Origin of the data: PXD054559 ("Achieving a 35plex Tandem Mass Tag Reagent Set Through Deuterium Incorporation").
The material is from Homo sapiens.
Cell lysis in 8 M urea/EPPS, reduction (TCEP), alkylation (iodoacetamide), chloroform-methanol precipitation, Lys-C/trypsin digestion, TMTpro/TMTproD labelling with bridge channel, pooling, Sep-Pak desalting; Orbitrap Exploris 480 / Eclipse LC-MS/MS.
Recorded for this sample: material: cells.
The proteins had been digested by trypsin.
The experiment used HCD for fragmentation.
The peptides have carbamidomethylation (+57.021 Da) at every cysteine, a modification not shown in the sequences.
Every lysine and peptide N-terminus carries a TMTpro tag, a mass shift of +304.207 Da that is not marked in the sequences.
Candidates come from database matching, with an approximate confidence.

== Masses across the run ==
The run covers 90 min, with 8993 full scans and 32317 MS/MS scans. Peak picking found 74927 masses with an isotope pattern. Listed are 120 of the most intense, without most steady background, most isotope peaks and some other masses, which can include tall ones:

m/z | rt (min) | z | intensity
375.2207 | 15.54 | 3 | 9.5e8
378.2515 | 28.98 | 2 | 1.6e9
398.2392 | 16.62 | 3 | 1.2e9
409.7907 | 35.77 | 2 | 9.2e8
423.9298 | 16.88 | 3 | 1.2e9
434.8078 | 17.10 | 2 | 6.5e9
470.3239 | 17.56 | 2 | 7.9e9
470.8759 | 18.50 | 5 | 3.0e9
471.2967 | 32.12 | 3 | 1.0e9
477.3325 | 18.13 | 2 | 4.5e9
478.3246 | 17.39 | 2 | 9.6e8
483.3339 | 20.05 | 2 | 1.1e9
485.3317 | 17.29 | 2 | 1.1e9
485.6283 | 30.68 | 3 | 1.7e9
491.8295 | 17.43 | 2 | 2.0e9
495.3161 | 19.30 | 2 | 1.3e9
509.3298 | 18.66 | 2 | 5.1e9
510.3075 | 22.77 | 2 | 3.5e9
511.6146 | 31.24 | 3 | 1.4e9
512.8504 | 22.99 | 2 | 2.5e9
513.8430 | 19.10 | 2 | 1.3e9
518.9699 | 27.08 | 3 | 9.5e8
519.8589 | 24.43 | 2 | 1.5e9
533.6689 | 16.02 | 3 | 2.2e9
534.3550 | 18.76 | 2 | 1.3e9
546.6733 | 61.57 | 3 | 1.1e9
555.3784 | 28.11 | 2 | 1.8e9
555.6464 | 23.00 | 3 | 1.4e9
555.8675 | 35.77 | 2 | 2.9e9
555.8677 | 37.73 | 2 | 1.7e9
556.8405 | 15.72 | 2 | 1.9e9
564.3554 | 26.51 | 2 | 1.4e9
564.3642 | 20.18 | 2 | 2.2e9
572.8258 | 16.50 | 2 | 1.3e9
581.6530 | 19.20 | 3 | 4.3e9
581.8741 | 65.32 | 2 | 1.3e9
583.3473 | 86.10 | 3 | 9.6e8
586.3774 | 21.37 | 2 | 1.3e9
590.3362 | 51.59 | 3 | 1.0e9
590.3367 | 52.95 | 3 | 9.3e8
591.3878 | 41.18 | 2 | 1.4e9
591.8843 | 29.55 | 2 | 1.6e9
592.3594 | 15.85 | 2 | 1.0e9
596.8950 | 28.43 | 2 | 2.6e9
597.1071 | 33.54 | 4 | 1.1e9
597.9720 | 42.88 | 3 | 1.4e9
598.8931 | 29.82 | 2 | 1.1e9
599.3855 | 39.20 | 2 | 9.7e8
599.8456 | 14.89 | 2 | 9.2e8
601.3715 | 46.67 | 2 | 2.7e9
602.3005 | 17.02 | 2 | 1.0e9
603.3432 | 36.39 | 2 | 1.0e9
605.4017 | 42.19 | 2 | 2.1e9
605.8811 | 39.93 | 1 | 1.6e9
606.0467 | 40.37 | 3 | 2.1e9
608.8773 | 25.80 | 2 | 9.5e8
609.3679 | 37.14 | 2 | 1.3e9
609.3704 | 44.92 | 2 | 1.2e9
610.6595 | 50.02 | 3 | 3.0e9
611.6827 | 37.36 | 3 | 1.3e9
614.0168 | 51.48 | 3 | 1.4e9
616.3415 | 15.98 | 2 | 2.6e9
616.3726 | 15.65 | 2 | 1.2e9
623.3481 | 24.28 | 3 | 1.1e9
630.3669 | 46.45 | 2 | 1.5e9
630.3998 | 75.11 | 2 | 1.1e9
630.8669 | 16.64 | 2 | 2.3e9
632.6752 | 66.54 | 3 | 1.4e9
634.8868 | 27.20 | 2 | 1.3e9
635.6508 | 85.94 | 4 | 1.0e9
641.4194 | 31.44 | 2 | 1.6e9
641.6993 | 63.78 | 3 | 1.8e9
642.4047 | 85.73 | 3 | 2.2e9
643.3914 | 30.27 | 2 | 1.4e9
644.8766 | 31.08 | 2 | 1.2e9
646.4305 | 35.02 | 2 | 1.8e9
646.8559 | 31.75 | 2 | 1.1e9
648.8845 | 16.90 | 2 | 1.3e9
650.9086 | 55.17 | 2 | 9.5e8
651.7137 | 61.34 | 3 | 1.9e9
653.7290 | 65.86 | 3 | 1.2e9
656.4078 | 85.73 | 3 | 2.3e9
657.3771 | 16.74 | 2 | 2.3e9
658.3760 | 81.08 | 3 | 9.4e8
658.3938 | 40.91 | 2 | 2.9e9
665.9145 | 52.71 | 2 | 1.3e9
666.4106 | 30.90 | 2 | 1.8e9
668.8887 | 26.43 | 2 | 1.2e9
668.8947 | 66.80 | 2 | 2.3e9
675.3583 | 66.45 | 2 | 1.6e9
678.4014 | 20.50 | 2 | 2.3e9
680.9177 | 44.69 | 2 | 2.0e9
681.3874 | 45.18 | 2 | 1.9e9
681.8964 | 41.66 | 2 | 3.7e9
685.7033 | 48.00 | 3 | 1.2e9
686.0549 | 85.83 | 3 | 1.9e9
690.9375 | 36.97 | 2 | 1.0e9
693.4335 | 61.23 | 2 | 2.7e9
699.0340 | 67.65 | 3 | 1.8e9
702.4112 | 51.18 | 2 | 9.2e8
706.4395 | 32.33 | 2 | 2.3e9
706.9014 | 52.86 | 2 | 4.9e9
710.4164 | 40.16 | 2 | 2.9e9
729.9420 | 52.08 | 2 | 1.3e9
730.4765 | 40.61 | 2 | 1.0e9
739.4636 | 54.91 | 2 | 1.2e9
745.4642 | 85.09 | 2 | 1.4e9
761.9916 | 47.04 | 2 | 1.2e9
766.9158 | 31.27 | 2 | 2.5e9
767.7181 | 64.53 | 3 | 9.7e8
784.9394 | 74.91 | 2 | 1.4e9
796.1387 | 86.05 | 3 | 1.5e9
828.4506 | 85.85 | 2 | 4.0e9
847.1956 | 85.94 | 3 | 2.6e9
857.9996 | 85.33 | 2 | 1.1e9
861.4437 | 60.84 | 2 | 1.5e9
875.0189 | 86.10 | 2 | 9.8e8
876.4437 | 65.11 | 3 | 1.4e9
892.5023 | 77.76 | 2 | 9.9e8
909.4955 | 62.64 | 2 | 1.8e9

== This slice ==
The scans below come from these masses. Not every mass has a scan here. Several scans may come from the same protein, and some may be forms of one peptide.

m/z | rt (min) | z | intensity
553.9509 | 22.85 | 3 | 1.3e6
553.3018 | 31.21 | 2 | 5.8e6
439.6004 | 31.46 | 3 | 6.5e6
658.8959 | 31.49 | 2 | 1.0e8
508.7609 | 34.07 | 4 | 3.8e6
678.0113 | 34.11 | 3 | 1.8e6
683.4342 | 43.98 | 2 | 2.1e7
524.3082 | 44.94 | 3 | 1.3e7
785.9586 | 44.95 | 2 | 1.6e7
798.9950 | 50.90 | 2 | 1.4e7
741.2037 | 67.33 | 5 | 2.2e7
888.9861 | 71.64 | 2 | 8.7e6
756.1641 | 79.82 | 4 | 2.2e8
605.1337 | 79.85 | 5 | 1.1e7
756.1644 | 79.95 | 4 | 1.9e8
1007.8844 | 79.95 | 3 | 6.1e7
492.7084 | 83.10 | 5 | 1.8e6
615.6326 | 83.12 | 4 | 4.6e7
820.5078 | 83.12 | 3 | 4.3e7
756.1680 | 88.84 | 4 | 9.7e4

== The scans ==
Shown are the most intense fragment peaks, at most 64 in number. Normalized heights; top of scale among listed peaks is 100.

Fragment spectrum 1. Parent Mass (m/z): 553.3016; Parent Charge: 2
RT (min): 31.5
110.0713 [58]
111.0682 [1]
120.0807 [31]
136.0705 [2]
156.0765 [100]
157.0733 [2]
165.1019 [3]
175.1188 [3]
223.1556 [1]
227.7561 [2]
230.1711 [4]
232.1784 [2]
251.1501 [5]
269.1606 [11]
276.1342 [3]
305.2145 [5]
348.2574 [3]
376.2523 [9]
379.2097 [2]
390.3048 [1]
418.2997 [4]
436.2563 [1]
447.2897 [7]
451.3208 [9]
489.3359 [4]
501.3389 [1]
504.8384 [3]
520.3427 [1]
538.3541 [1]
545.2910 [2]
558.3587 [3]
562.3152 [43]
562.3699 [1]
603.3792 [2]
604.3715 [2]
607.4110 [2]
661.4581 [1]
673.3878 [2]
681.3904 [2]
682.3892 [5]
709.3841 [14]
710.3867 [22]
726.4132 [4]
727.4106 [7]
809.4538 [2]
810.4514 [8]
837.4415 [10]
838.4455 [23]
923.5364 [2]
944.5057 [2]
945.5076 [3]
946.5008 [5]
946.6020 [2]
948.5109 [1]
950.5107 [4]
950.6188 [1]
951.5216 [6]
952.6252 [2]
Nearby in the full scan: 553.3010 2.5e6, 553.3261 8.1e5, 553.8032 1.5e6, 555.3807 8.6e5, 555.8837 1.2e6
Ion assignments: 156.0765 = y1+ +H, 269.1606 = y2+ +L, 376.2523 = b1+ +A, 447.2897 = b2+ +A, 562.3152 = b3+ +D, 709.3841 = b4+ +F, 837.4415 = b5+ +Q, 251.1501 = y2-H2O+, 379.2097 = y3-H2O+, 348.2574 = a1+, 681.3904 = a4+, 276.1342 = FQ internal, 110.0713 = immonium H, 120.0807 = immonium F, 305.2145 = cleaved tag
Candidates:
- AADFQLH | 0.98
Protein: Non-selective voltage-gated ion channel VDAC3 (VDAC3, Q9Y277)

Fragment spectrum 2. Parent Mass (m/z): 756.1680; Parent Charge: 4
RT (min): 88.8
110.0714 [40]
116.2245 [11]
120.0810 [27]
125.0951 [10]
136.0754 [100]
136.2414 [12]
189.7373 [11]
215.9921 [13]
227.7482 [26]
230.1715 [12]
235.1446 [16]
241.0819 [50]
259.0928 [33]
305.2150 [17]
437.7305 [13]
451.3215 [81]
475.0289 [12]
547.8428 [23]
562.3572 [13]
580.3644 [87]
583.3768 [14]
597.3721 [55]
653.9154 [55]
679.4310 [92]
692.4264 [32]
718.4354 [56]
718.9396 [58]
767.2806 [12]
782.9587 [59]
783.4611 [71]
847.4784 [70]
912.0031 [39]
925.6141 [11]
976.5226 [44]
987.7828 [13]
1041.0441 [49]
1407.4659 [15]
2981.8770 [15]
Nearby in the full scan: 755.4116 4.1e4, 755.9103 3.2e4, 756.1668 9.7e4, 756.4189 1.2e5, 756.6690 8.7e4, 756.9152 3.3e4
Ion assignments: 451.3215 = y1+ +K, 580.3644 = y2+ +E, 679.4310 = y3+ +V, 547.8428 = b4++, 597.3721 = b5++ +V, 653.9154 = b6++ +L, 718.4354 = b7++ +E, 782.9587 = b8++ +E, 847.4784 = b9++ +E, 912.0031 = b10++ +E, 976.5226 = b11++ +E, 1041.0441 = b12++ +E, 562.3572 = y2-H2O+, 241.0819 = EE-H2O internal, 259.0928 = EE internal, 136.0754 = immonium Y, 305.2150 = cleaved tag, 718.9396 = b7++ isotope, 783.4611 = b8++ isotope
Candidates:
- KVEEVLEEEEEEYVVEK | 0.99
Protein: Chromobox protein homolog 1 (CBX1, P83916)

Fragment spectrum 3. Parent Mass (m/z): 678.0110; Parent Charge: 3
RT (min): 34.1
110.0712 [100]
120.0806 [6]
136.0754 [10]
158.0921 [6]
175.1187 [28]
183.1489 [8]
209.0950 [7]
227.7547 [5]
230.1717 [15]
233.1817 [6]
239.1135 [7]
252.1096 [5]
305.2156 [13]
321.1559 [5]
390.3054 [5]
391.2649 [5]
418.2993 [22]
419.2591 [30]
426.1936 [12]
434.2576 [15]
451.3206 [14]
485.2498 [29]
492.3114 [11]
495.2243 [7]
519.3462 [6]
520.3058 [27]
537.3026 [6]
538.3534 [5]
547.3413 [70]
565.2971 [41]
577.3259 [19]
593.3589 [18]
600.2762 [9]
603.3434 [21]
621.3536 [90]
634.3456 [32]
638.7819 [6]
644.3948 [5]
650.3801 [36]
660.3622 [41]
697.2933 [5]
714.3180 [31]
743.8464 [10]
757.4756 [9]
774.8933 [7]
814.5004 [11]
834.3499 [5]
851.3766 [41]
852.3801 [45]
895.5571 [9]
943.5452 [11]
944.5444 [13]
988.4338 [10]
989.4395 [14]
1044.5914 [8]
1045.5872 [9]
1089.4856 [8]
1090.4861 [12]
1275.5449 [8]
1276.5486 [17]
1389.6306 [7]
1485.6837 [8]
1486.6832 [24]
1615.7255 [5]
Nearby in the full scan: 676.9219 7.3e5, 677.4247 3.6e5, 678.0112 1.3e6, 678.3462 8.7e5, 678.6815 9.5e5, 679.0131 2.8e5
Ion assignments: 175.1187 = y1+ +R, 485.2498 = y3+ +FY, 600.2762 = y4+ +D, 714.3180 = y5+ +N, 851.3766 = y6+ +H, 426.1936 = y6++, 988.4338 = y7+ +H, 1089.4856 = y8+ +T, 1275.5449 = y10+ +GE, 1485.6837 = y12+ +PL, 418.2993 = b1+ +L, 547.3413 = b2+ +E, 644.3948 = b3+ +P, 757.4756 = b4+ +L, 814.5004 = b5+ +G, 943.5452 = b6+ +E, 1044.5914 = b7+ +T, 158.0921 = y1-NH3+, 321.1559 = y2-NH3+, 697.2933 = y5-NH3+, 834.3499 = y6-NH3+, 390.3054 = a1+, 519.3462 = a2+, 239.1135 = TH internal, 252.1096 = HN internal, 110.0712 = immonium H, 120.0806 = immonium F, 136.0754 = immonium Y, 305.2156 = cleaved tag, 852.3801 = y6+ isotope, 944.5444 = b6+ isotope, 1045.5872 = b7+ isotope
Candidates:
- LEPLGETHHNDFYR | 0.99
Protein: ADP-ribosylation factor-like protein 13B (ARL13B, Q3SXY8)

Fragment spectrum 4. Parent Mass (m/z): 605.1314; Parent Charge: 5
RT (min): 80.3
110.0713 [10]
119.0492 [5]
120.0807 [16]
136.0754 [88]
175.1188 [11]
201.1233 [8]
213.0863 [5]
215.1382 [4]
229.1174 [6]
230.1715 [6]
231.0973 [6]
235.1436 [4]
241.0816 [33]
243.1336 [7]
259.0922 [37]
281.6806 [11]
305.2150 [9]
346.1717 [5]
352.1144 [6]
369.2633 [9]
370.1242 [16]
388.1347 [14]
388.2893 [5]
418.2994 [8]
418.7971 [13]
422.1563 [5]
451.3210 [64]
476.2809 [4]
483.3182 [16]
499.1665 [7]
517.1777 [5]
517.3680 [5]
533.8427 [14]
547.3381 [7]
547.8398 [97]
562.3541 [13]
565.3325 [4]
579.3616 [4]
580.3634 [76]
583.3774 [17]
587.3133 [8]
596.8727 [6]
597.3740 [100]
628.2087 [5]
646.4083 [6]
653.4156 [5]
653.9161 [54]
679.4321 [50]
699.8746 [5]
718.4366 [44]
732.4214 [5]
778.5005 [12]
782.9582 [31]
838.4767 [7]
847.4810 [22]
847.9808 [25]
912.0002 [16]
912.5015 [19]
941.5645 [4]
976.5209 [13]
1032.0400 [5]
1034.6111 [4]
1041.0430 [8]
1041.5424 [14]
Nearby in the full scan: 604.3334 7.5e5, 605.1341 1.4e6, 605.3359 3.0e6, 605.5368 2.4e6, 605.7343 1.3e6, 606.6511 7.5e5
Same neutral mass as scan 2, at another charge, but 9 min earlier. Shared peaks include scan 2's b8++, b9++, b10++, b11++, b12++, y1+, y2+ and y3+.
Ion assignments: 451.3210 = y1+ +K, 580.3634 = y2+ +E, 679.4321 = y3+ +V, 778.5005 = y4+ +V, 941.5645 = y5+ +Y, 369.2633 = b1++ +K, 418.7971 = b2++ +V, 483.3182 = b3++ +E, 547.8398 = b4++ +E, 597.3740 = b5++ +V, 653.9161 = b6++ +L, 718.4366 = b7++ +E, 782.9582 = b8++ +E, 847.4810 = b9++ +E, 912.0002 = b10++ +E, 976.5209 = b11++ +E, 1041.0430 = b12++ +E, 562.3541 = y2-H2O+, 281.6806 = y2-H2O++, 838.4767 = b9-H2O++, 1032.0400 = b12-H2O++, 201.1233 = VE-CO internal, 215.1382 = LE-CO internal, 229.1174 = VE internal, 231.0973 = EE-CO internal, 241.0816 = EE-H2O internal, 243.1336 = LE internal, 259.0922 = EE internal, 370.1242 = EEE-H2O internal, 388.1347 = EEE internal, 422.1563 = EEY internal, 517.1777 = EEEE internal, 136.0754 = immonium Y, 305.2150 = cleaved tag, 847.9808 = b9++ isotope, 912.5015 = b10++ isotope, 1041.5424 = b12++ isotope
Candidates:
- KVEEVLEEEEEEYVVEK | 0.99
Protein: Chromobox protein homolog 1 (CBX1, P83916)

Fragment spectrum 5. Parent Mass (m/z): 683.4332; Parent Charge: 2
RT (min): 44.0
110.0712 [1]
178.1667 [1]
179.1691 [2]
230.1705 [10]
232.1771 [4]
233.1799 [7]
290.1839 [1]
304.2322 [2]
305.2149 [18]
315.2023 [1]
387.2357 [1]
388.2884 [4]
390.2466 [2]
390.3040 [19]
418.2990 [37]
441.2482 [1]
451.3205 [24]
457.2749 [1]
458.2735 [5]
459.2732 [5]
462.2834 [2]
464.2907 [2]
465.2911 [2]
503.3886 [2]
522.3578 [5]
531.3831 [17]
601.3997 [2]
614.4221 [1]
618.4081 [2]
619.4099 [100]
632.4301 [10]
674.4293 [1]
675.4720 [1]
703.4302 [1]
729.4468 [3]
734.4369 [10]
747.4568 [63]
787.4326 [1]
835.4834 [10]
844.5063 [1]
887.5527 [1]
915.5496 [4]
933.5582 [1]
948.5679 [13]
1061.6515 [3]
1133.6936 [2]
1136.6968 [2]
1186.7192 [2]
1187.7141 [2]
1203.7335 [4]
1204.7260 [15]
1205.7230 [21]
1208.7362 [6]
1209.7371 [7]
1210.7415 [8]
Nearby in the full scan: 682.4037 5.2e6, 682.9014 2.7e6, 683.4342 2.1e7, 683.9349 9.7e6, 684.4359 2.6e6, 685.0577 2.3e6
Ion assignments: 451.3205 = y1+ +K, 522.3578 = y2+ +A, 619.4099 = y3+ +P, 734.4369 = y4+ +D, 835.4834 = y5+ +T, 948.5679 = y6+ +L, 418.2990 = b1+ +I, 531.3831 = b2+ +L, 632.4301 = b3+ +T, 747.4568 = b4+ +D, 844.5063 = b5+ +P, 915.5496 = b6+ +A, 601.3997 = y3-H2O+, 614.4221 = b3-H2O+, 729.4468 = b4-H2O+, 390.3040 = a1+, 503.3886 = a2+, 887.5527 = a6+, 674.4293 = parent-H2O++, 305.2149 = cleaved tag
Candidates:
- ILTDPAK | 0.99
Protein: tRNA N(3)-cytidine methyltransferase METTL8, mitochondrial (METTL8, Q9H825)

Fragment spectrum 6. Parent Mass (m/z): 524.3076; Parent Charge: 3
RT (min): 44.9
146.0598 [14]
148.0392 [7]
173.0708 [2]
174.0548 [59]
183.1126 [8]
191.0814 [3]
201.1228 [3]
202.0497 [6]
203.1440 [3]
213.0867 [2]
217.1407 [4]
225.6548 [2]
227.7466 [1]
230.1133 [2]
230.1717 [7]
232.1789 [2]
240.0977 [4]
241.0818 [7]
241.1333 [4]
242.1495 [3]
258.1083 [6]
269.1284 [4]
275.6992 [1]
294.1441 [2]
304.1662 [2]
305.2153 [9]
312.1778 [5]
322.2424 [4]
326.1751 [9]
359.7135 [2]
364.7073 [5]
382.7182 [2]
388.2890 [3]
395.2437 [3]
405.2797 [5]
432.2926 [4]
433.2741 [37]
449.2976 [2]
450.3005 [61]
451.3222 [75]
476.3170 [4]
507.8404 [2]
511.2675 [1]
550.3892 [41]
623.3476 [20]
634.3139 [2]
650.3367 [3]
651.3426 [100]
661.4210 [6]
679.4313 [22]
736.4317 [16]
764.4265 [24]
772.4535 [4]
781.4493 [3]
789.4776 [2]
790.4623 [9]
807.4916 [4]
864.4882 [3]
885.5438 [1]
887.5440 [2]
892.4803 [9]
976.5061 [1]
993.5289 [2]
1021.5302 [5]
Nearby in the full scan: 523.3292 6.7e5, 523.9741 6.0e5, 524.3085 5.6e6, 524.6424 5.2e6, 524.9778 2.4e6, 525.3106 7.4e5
Ion assignments: 451.3222 = y1+ +K, 550.3892 = y2+ +V, 275.6992 = y2++, 679.4313 = y3+ +E, 807.4916 = y4+ +Q, 433.2741 = b1+ +Q, 651.3426 = b2+ +W[Dioxidation], 764.4265 = b3+ +L, 892.4803 = b4+ +Q, 1021.5302 = b5+ +E, 661.4210 = y3-H2O+, 789.4776 = y4-H2O+, 790.4623 = y4-NH3+, 395.2437 = y4-H2O++, 634.3139 = b2-NH3+, 405.2797 = a1+, 623.3476 = a2+, 736.4317 = a3+, 864.4882 = a4+, 993.5289 = a5+, 230.1133 = QE-CO internal, 240.0977 = QE-H2O internal, 242.1495 = LQ internal, 258.1083 = QE internal, 305.2153 = cleaved tag
Candidates:
- QW[Dioxidation]LQEVK | 0.90
Protein: Aspartate aminotransferase, mitochondrial (GOT2, P00505)

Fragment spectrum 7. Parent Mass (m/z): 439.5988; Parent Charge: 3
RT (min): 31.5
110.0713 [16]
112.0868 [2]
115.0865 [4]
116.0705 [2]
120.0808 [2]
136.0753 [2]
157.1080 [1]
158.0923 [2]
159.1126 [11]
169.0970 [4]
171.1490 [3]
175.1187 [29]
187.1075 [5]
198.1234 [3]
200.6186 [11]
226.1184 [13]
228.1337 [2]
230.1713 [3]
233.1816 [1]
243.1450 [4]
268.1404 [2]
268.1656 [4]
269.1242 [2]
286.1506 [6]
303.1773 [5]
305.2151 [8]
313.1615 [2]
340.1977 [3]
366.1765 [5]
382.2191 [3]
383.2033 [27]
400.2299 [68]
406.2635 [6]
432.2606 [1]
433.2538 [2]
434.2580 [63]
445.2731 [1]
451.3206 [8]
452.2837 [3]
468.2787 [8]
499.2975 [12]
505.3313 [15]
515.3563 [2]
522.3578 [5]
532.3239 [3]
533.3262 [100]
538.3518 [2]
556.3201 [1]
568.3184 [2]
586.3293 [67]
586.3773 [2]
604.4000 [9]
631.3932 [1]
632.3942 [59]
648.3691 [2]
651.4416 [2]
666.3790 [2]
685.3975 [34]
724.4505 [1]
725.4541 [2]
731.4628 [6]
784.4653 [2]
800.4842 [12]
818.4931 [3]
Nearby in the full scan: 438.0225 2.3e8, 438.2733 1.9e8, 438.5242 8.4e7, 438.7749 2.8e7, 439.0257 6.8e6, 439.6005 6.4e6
Ion assignments: 175.1187 = y1+ +R, 303.1773 = y2+ +Q, 400.2299 = y3+ +P, 200.6186 = y3++, 499.2975 = y4+ +V, 586.3293 = y5+ +S, 685.3975 = y6+ +V, 784.4653 = y7+ +V, 434.2580 = b1+ +E, 533.3262 = b2+ +V, 632.3942 = b3+ +V, 731.4628 = b4+ +V, 818.4931 = b5+ +S, 157.1080 = y1-H2O+, 158.0923 = y1-NH3+, 286.1506 = y2-NH3+, 382.2191 = y3-H2O+, 383.2033 = y3-NH3+, 568.3184 = y5-H2O+, 800.4842 = b5-H2O+, 406.2635 = a1+, 505.3313 = a2+, 604.4000 = a3+, 159.1126 = VS-CO internal, 169.0970 = VS-H2O internal, 187.1075 = VS internal, 198.1234 = PQ-CO internal, 226.1184 = PQ internal, 112.0868 = immonium R-NH3, 305.2151 = cleaved tag
Candidates:
- EVVVSVPQR | 0.99
Protein: Nuclear pore membrane glycoprotein 210 (NUP210, Q8TEM1)

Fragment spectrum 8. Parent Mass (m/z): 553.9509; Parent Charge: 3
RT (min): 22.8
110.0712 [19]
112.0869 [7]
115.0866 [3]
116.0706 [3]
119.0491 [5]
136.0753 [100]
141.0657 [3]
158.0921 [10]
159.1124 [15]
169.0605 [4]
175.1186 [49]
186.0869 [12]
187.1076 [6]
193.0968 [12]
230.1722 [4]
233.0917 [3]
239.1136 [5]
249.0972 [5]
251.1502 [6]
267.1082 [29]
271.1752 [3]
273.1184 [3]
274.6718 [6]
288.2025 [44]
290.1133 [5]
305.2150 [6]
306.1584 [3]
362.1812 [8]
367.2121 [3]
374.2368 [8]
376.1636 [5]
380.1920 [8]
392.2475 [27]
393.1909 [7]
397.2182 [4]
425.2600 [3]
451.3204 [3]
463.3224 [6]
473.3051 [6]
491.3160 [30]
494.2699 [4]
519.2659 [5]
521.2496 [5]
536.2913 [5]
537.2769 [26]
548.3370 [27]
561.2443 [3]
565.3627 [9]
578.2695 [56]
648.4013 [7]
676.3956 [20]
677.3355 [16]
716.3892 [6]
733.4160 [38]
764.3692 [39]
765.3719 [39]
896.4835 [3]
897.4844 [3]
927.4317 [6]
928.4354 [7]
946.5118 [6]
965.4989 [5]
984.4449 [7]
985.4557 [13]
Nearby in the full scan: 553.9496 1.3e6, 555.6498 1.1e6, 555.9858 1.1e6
Ion assignments: 175.1186 = y1+ +R, 306.1584 = y2+ +M, 393.1909 = y3+ +S, 521.2496 = y4+ +Q, 578.2695 = y5+ +G, 677.3355 = y6+ +V, 764.3692 = y7+ +S, 927.4317 = y8+ +Y, 984.4449 = y9+ +G, 392.2475 = b1+ +S, 491.3160 = b2+ +V, 548.3370 = b3+ +G, 676.3956 = b4+ +Q, 733.4160 = b5+ +G, 896.4835 = b6+ +Y, 158.0921 = y1-NH3+, 376.1636 = y3-NH3+, 561.2443 = y5-NH3+, 473.3051 = b2-H2O+, 716.3892 = b5-NH3+, 965.4989 = b7-H2O+, 463.3224 = a2+, 648.4013 = a4+, 159.1124 = SV-CO internal, 186.0869 = GQ internal, 187.1076 = SV internal, 273.1184 = GQS internal, 112.0869 = immonium R-NH3, 136.0753 = immonium Y, 305.2150 = cleaved tag, 897.4844 = b6+ isotope
Candidates:
- SVGQGYSVGQSMR | 0.99
Protein: Activity-dependent neuroprotector homeobox protein (ADNP, Q9H2P0)

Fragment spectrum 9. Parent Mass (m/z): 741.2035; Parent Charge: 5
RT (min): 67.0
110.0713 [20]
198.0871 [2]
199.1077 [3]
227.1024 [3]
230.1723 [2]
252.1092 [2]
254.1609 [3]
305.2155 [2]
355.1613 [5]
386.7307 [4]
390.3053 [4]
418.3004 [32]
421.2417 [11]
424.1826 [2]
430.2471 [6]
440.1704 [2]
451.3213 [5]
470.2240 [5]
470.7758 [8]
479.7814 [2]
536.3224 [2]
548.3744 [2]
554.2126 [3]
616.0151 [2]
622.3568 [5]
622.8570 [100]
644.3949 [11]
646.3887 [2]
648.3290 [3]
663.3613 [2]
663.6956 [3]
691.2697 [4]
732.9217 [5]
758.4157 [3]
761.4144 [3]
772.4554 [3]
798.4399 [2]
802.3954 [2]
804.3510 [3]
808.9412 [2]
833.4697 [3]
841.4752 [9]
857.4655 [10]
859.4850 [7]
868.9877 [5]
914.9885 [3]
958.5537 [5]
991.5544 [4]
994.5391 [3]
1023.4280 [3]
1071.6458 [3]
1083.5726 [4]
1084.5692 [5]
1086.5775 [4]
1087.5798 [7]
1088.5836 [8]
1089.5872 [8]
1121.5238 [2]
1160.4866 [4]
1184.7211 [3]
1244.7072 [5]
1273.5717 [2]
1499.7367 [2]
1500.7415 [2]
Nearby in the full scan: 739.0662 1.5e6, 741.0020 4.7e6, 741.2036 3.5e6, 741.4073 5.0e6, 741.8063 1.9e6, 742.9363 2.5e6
Ion assignments: 451.3213 = y1+ +K, 991.5544 = y5+, 1244.7072 = y7+ +PR, 622.8570 = y7++, 758.4157 = y10++ +GVD, 808.9412 = y11++ +T, 857.4655 = y12++ +P, 418.3004 = b1+ +I, 644.3949 = b3+ +PE, 772.4554 = b4+ +Q, 859.4850 = b5+ +S, 958.5537 = b6+ +V, 1071.6458 = b7+ +L, 1184.7211 = b8+ +L, 833.4697 = b12++, 868.9877 = b13++ +A, 994.5391 = b15++ +HN, 663.3613 = b15+++, 841.4752 = b5-H2O+, 390.3053 = a1+, 199.1077 = PT internal, 227.1024 = PE internal, 252.1092 = HN internal, 254.1609 = PR internal, 355.1613 = PEQ internal, 440.1704 = HACA internal, 470.2240 = PTGVD internal, 110.0713 = immonium H, 305.2155 = cleaved tag, 663.6956 = b15+++ isotope
Candidates:
- IPEQSVLLLHACAHNPTGVDPRPEQWK with an M+1 precursor | 0.85
Protein: Aspartate aminotransferase, mitochondrial (GOT2, P00505)

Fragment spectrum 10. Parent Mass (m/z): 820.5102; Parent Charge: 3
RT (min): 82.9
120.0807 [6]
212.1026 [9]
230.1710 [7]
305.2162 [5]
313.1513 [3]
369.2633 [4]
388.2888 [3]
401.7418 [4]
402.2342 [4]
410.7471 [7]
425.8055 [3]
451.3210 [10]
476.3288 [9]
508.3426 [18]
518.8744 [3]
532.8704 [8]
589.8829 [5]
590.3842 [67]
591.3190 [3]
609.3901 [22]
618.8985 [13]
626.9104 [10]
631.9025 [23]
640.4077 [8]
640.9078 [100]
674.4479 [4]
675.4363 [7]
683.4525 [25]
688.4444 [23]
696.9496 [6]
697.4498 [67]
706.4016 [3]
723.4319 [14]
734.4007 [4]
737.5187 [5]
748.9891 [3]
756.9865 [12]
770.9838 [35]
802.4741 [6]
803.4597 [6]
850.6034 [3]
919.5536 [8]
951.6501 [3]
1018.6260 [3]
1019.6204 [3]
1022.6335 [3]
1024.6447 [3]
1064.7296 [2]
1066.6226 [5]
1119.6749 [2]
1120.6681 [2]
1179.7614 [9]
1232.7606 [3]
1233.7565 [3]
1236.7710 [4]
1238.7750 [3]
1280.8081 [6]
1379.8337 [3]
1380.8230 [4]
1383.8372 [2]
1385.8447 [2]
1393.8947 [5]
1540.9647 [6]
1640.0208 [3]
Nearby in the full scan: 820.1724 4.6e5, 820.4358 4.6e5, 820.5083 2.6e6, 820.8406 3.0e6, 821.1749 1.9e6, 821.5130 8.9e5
Ion assignments: 451.3210 = y1+ +K, 508.3426 = y2+ +G, 609.3901 = y3+ +T, 723.4319 = y4+ +N, 410.7471 = y5++ +P, 919.5536 = y6+ +V, 1066.6226 = y7+ +F, 737.5187 = b1+ +K, 369.2633 = b1++, 850.6034 = b2+ +L, 425.8055 = b2++, 951.6501 = b3+ +T, 476.3288 = b3++, 1064.7296 = b4+ +L, 532.8704 = b4++, 1179.7614 = b5+ +D, 590.3842 = b5++, 1280.8081 = b6+ +T, 640.9078 = b6++, 1393.8947 = b7+ +I, 697.4498 = b7++, 1540.9647 = b8+ +F, 770.9838 = b8++, 1640.0208 = b9+ +V, 706.4016 = y4-NH3+, 802.4741 = y5-H2O+, 803.4597 = y5-NH3+, 401.7418 = y5-H2O++, 402.2342 = y5-NH3++, 631.9025 = b6-H2O++, 688.4444 = b7-H2O++, 212.1026 = PN internal, 313.1513 = PNT internal, 120.0807 = immonium F, 305.2162 = cleaved tag
Candidates:
- KLTLDTIFVPNTGK | 0.99
Protein: Non-selective voltage-gated ion channel VDAC3 (VDAC3, Q9Y277)

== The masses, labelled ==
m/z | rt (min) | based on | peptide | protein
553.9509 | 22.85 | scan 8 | SVGQGYSVGQSMR | ADNP
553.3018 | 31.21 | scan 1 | AADFQLH | VDAC3
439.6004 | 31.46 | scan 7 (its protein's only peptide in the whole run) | EVVVSVPQR | NUP210 (rests on one peptide)
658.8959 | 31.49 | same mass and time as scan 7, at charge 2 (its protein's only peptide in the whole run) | EVVVSVPQR | NUP210 (rests on one peptide)
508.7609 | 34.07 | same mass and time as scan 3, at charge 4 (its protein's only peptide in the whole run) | LEPLGETHHNDFYR | ARL13B (rests on one peptide)
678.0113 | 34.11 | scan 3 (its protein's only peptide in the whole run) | LEPLGETHHNDFYR | ARL13B (rests on one peptide)
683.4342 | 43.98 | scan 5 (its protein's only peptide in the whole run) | ILTDPAK | METTL8 (rests on one peptide)
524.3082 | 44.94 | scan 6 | QW[Dioxidation]LQEVK | GOT2
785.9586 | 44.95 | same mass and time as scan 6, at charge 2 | QW[Dioxidation]LQEVK | GOT2
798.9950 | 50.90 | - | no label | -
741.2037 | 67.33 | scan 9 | IPEQSVLLLHACAHNPTGVDPRPEQWK with an M+1 precursor | GOT2
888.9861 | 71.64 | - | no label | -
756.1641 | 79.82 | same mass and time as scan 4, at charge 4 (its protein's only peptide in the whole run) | KVEEVLEEEEEEYVVEK | CBX1 (rests on one peptide)
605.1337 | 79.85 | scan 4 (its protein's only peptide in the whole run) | KVEEVLEEEEEEYVVEK | CBX1 (rests on one peptide)
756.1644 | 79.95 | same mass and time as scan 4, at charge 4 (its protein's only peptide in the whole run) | KVEEVLEEEEEEYVVEK | CBX1 (rests on one peptide)
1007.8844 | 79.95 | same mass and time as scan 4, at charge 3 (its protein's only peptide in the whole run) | KVEEVLEEEEEEYVVEK | CBX1 (rests on one peptide)
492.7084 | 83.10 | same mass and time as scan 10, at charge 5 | KLTLDTIFVPNTGK | VDAC3
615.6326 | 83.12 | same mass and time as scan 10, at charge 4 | KLTLDTIFVPNTGK | VDAC3
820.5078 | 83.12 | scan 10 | KLTLDTIFVPNTGK | VDAC3
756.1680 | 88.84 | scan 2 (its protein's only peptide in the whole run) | KVEEVLEEEEEEYVVEK | CBX1 (rests on one peptide)

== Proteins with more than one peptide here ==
- Scans 1 and 10: 2 peptides of Non-selective voltage-gated ion channel VDAC3 (VDAC3, Q9Y277). These scans cover residues 96-109 and 175-181 of its 283 residues.
- Scans 6 and 9: 2 peptides of Aspartate aminotransferase, mitochondrial (GOT2, P00505). These scans cover residues 201-227 and 339-345 of its 430 residues.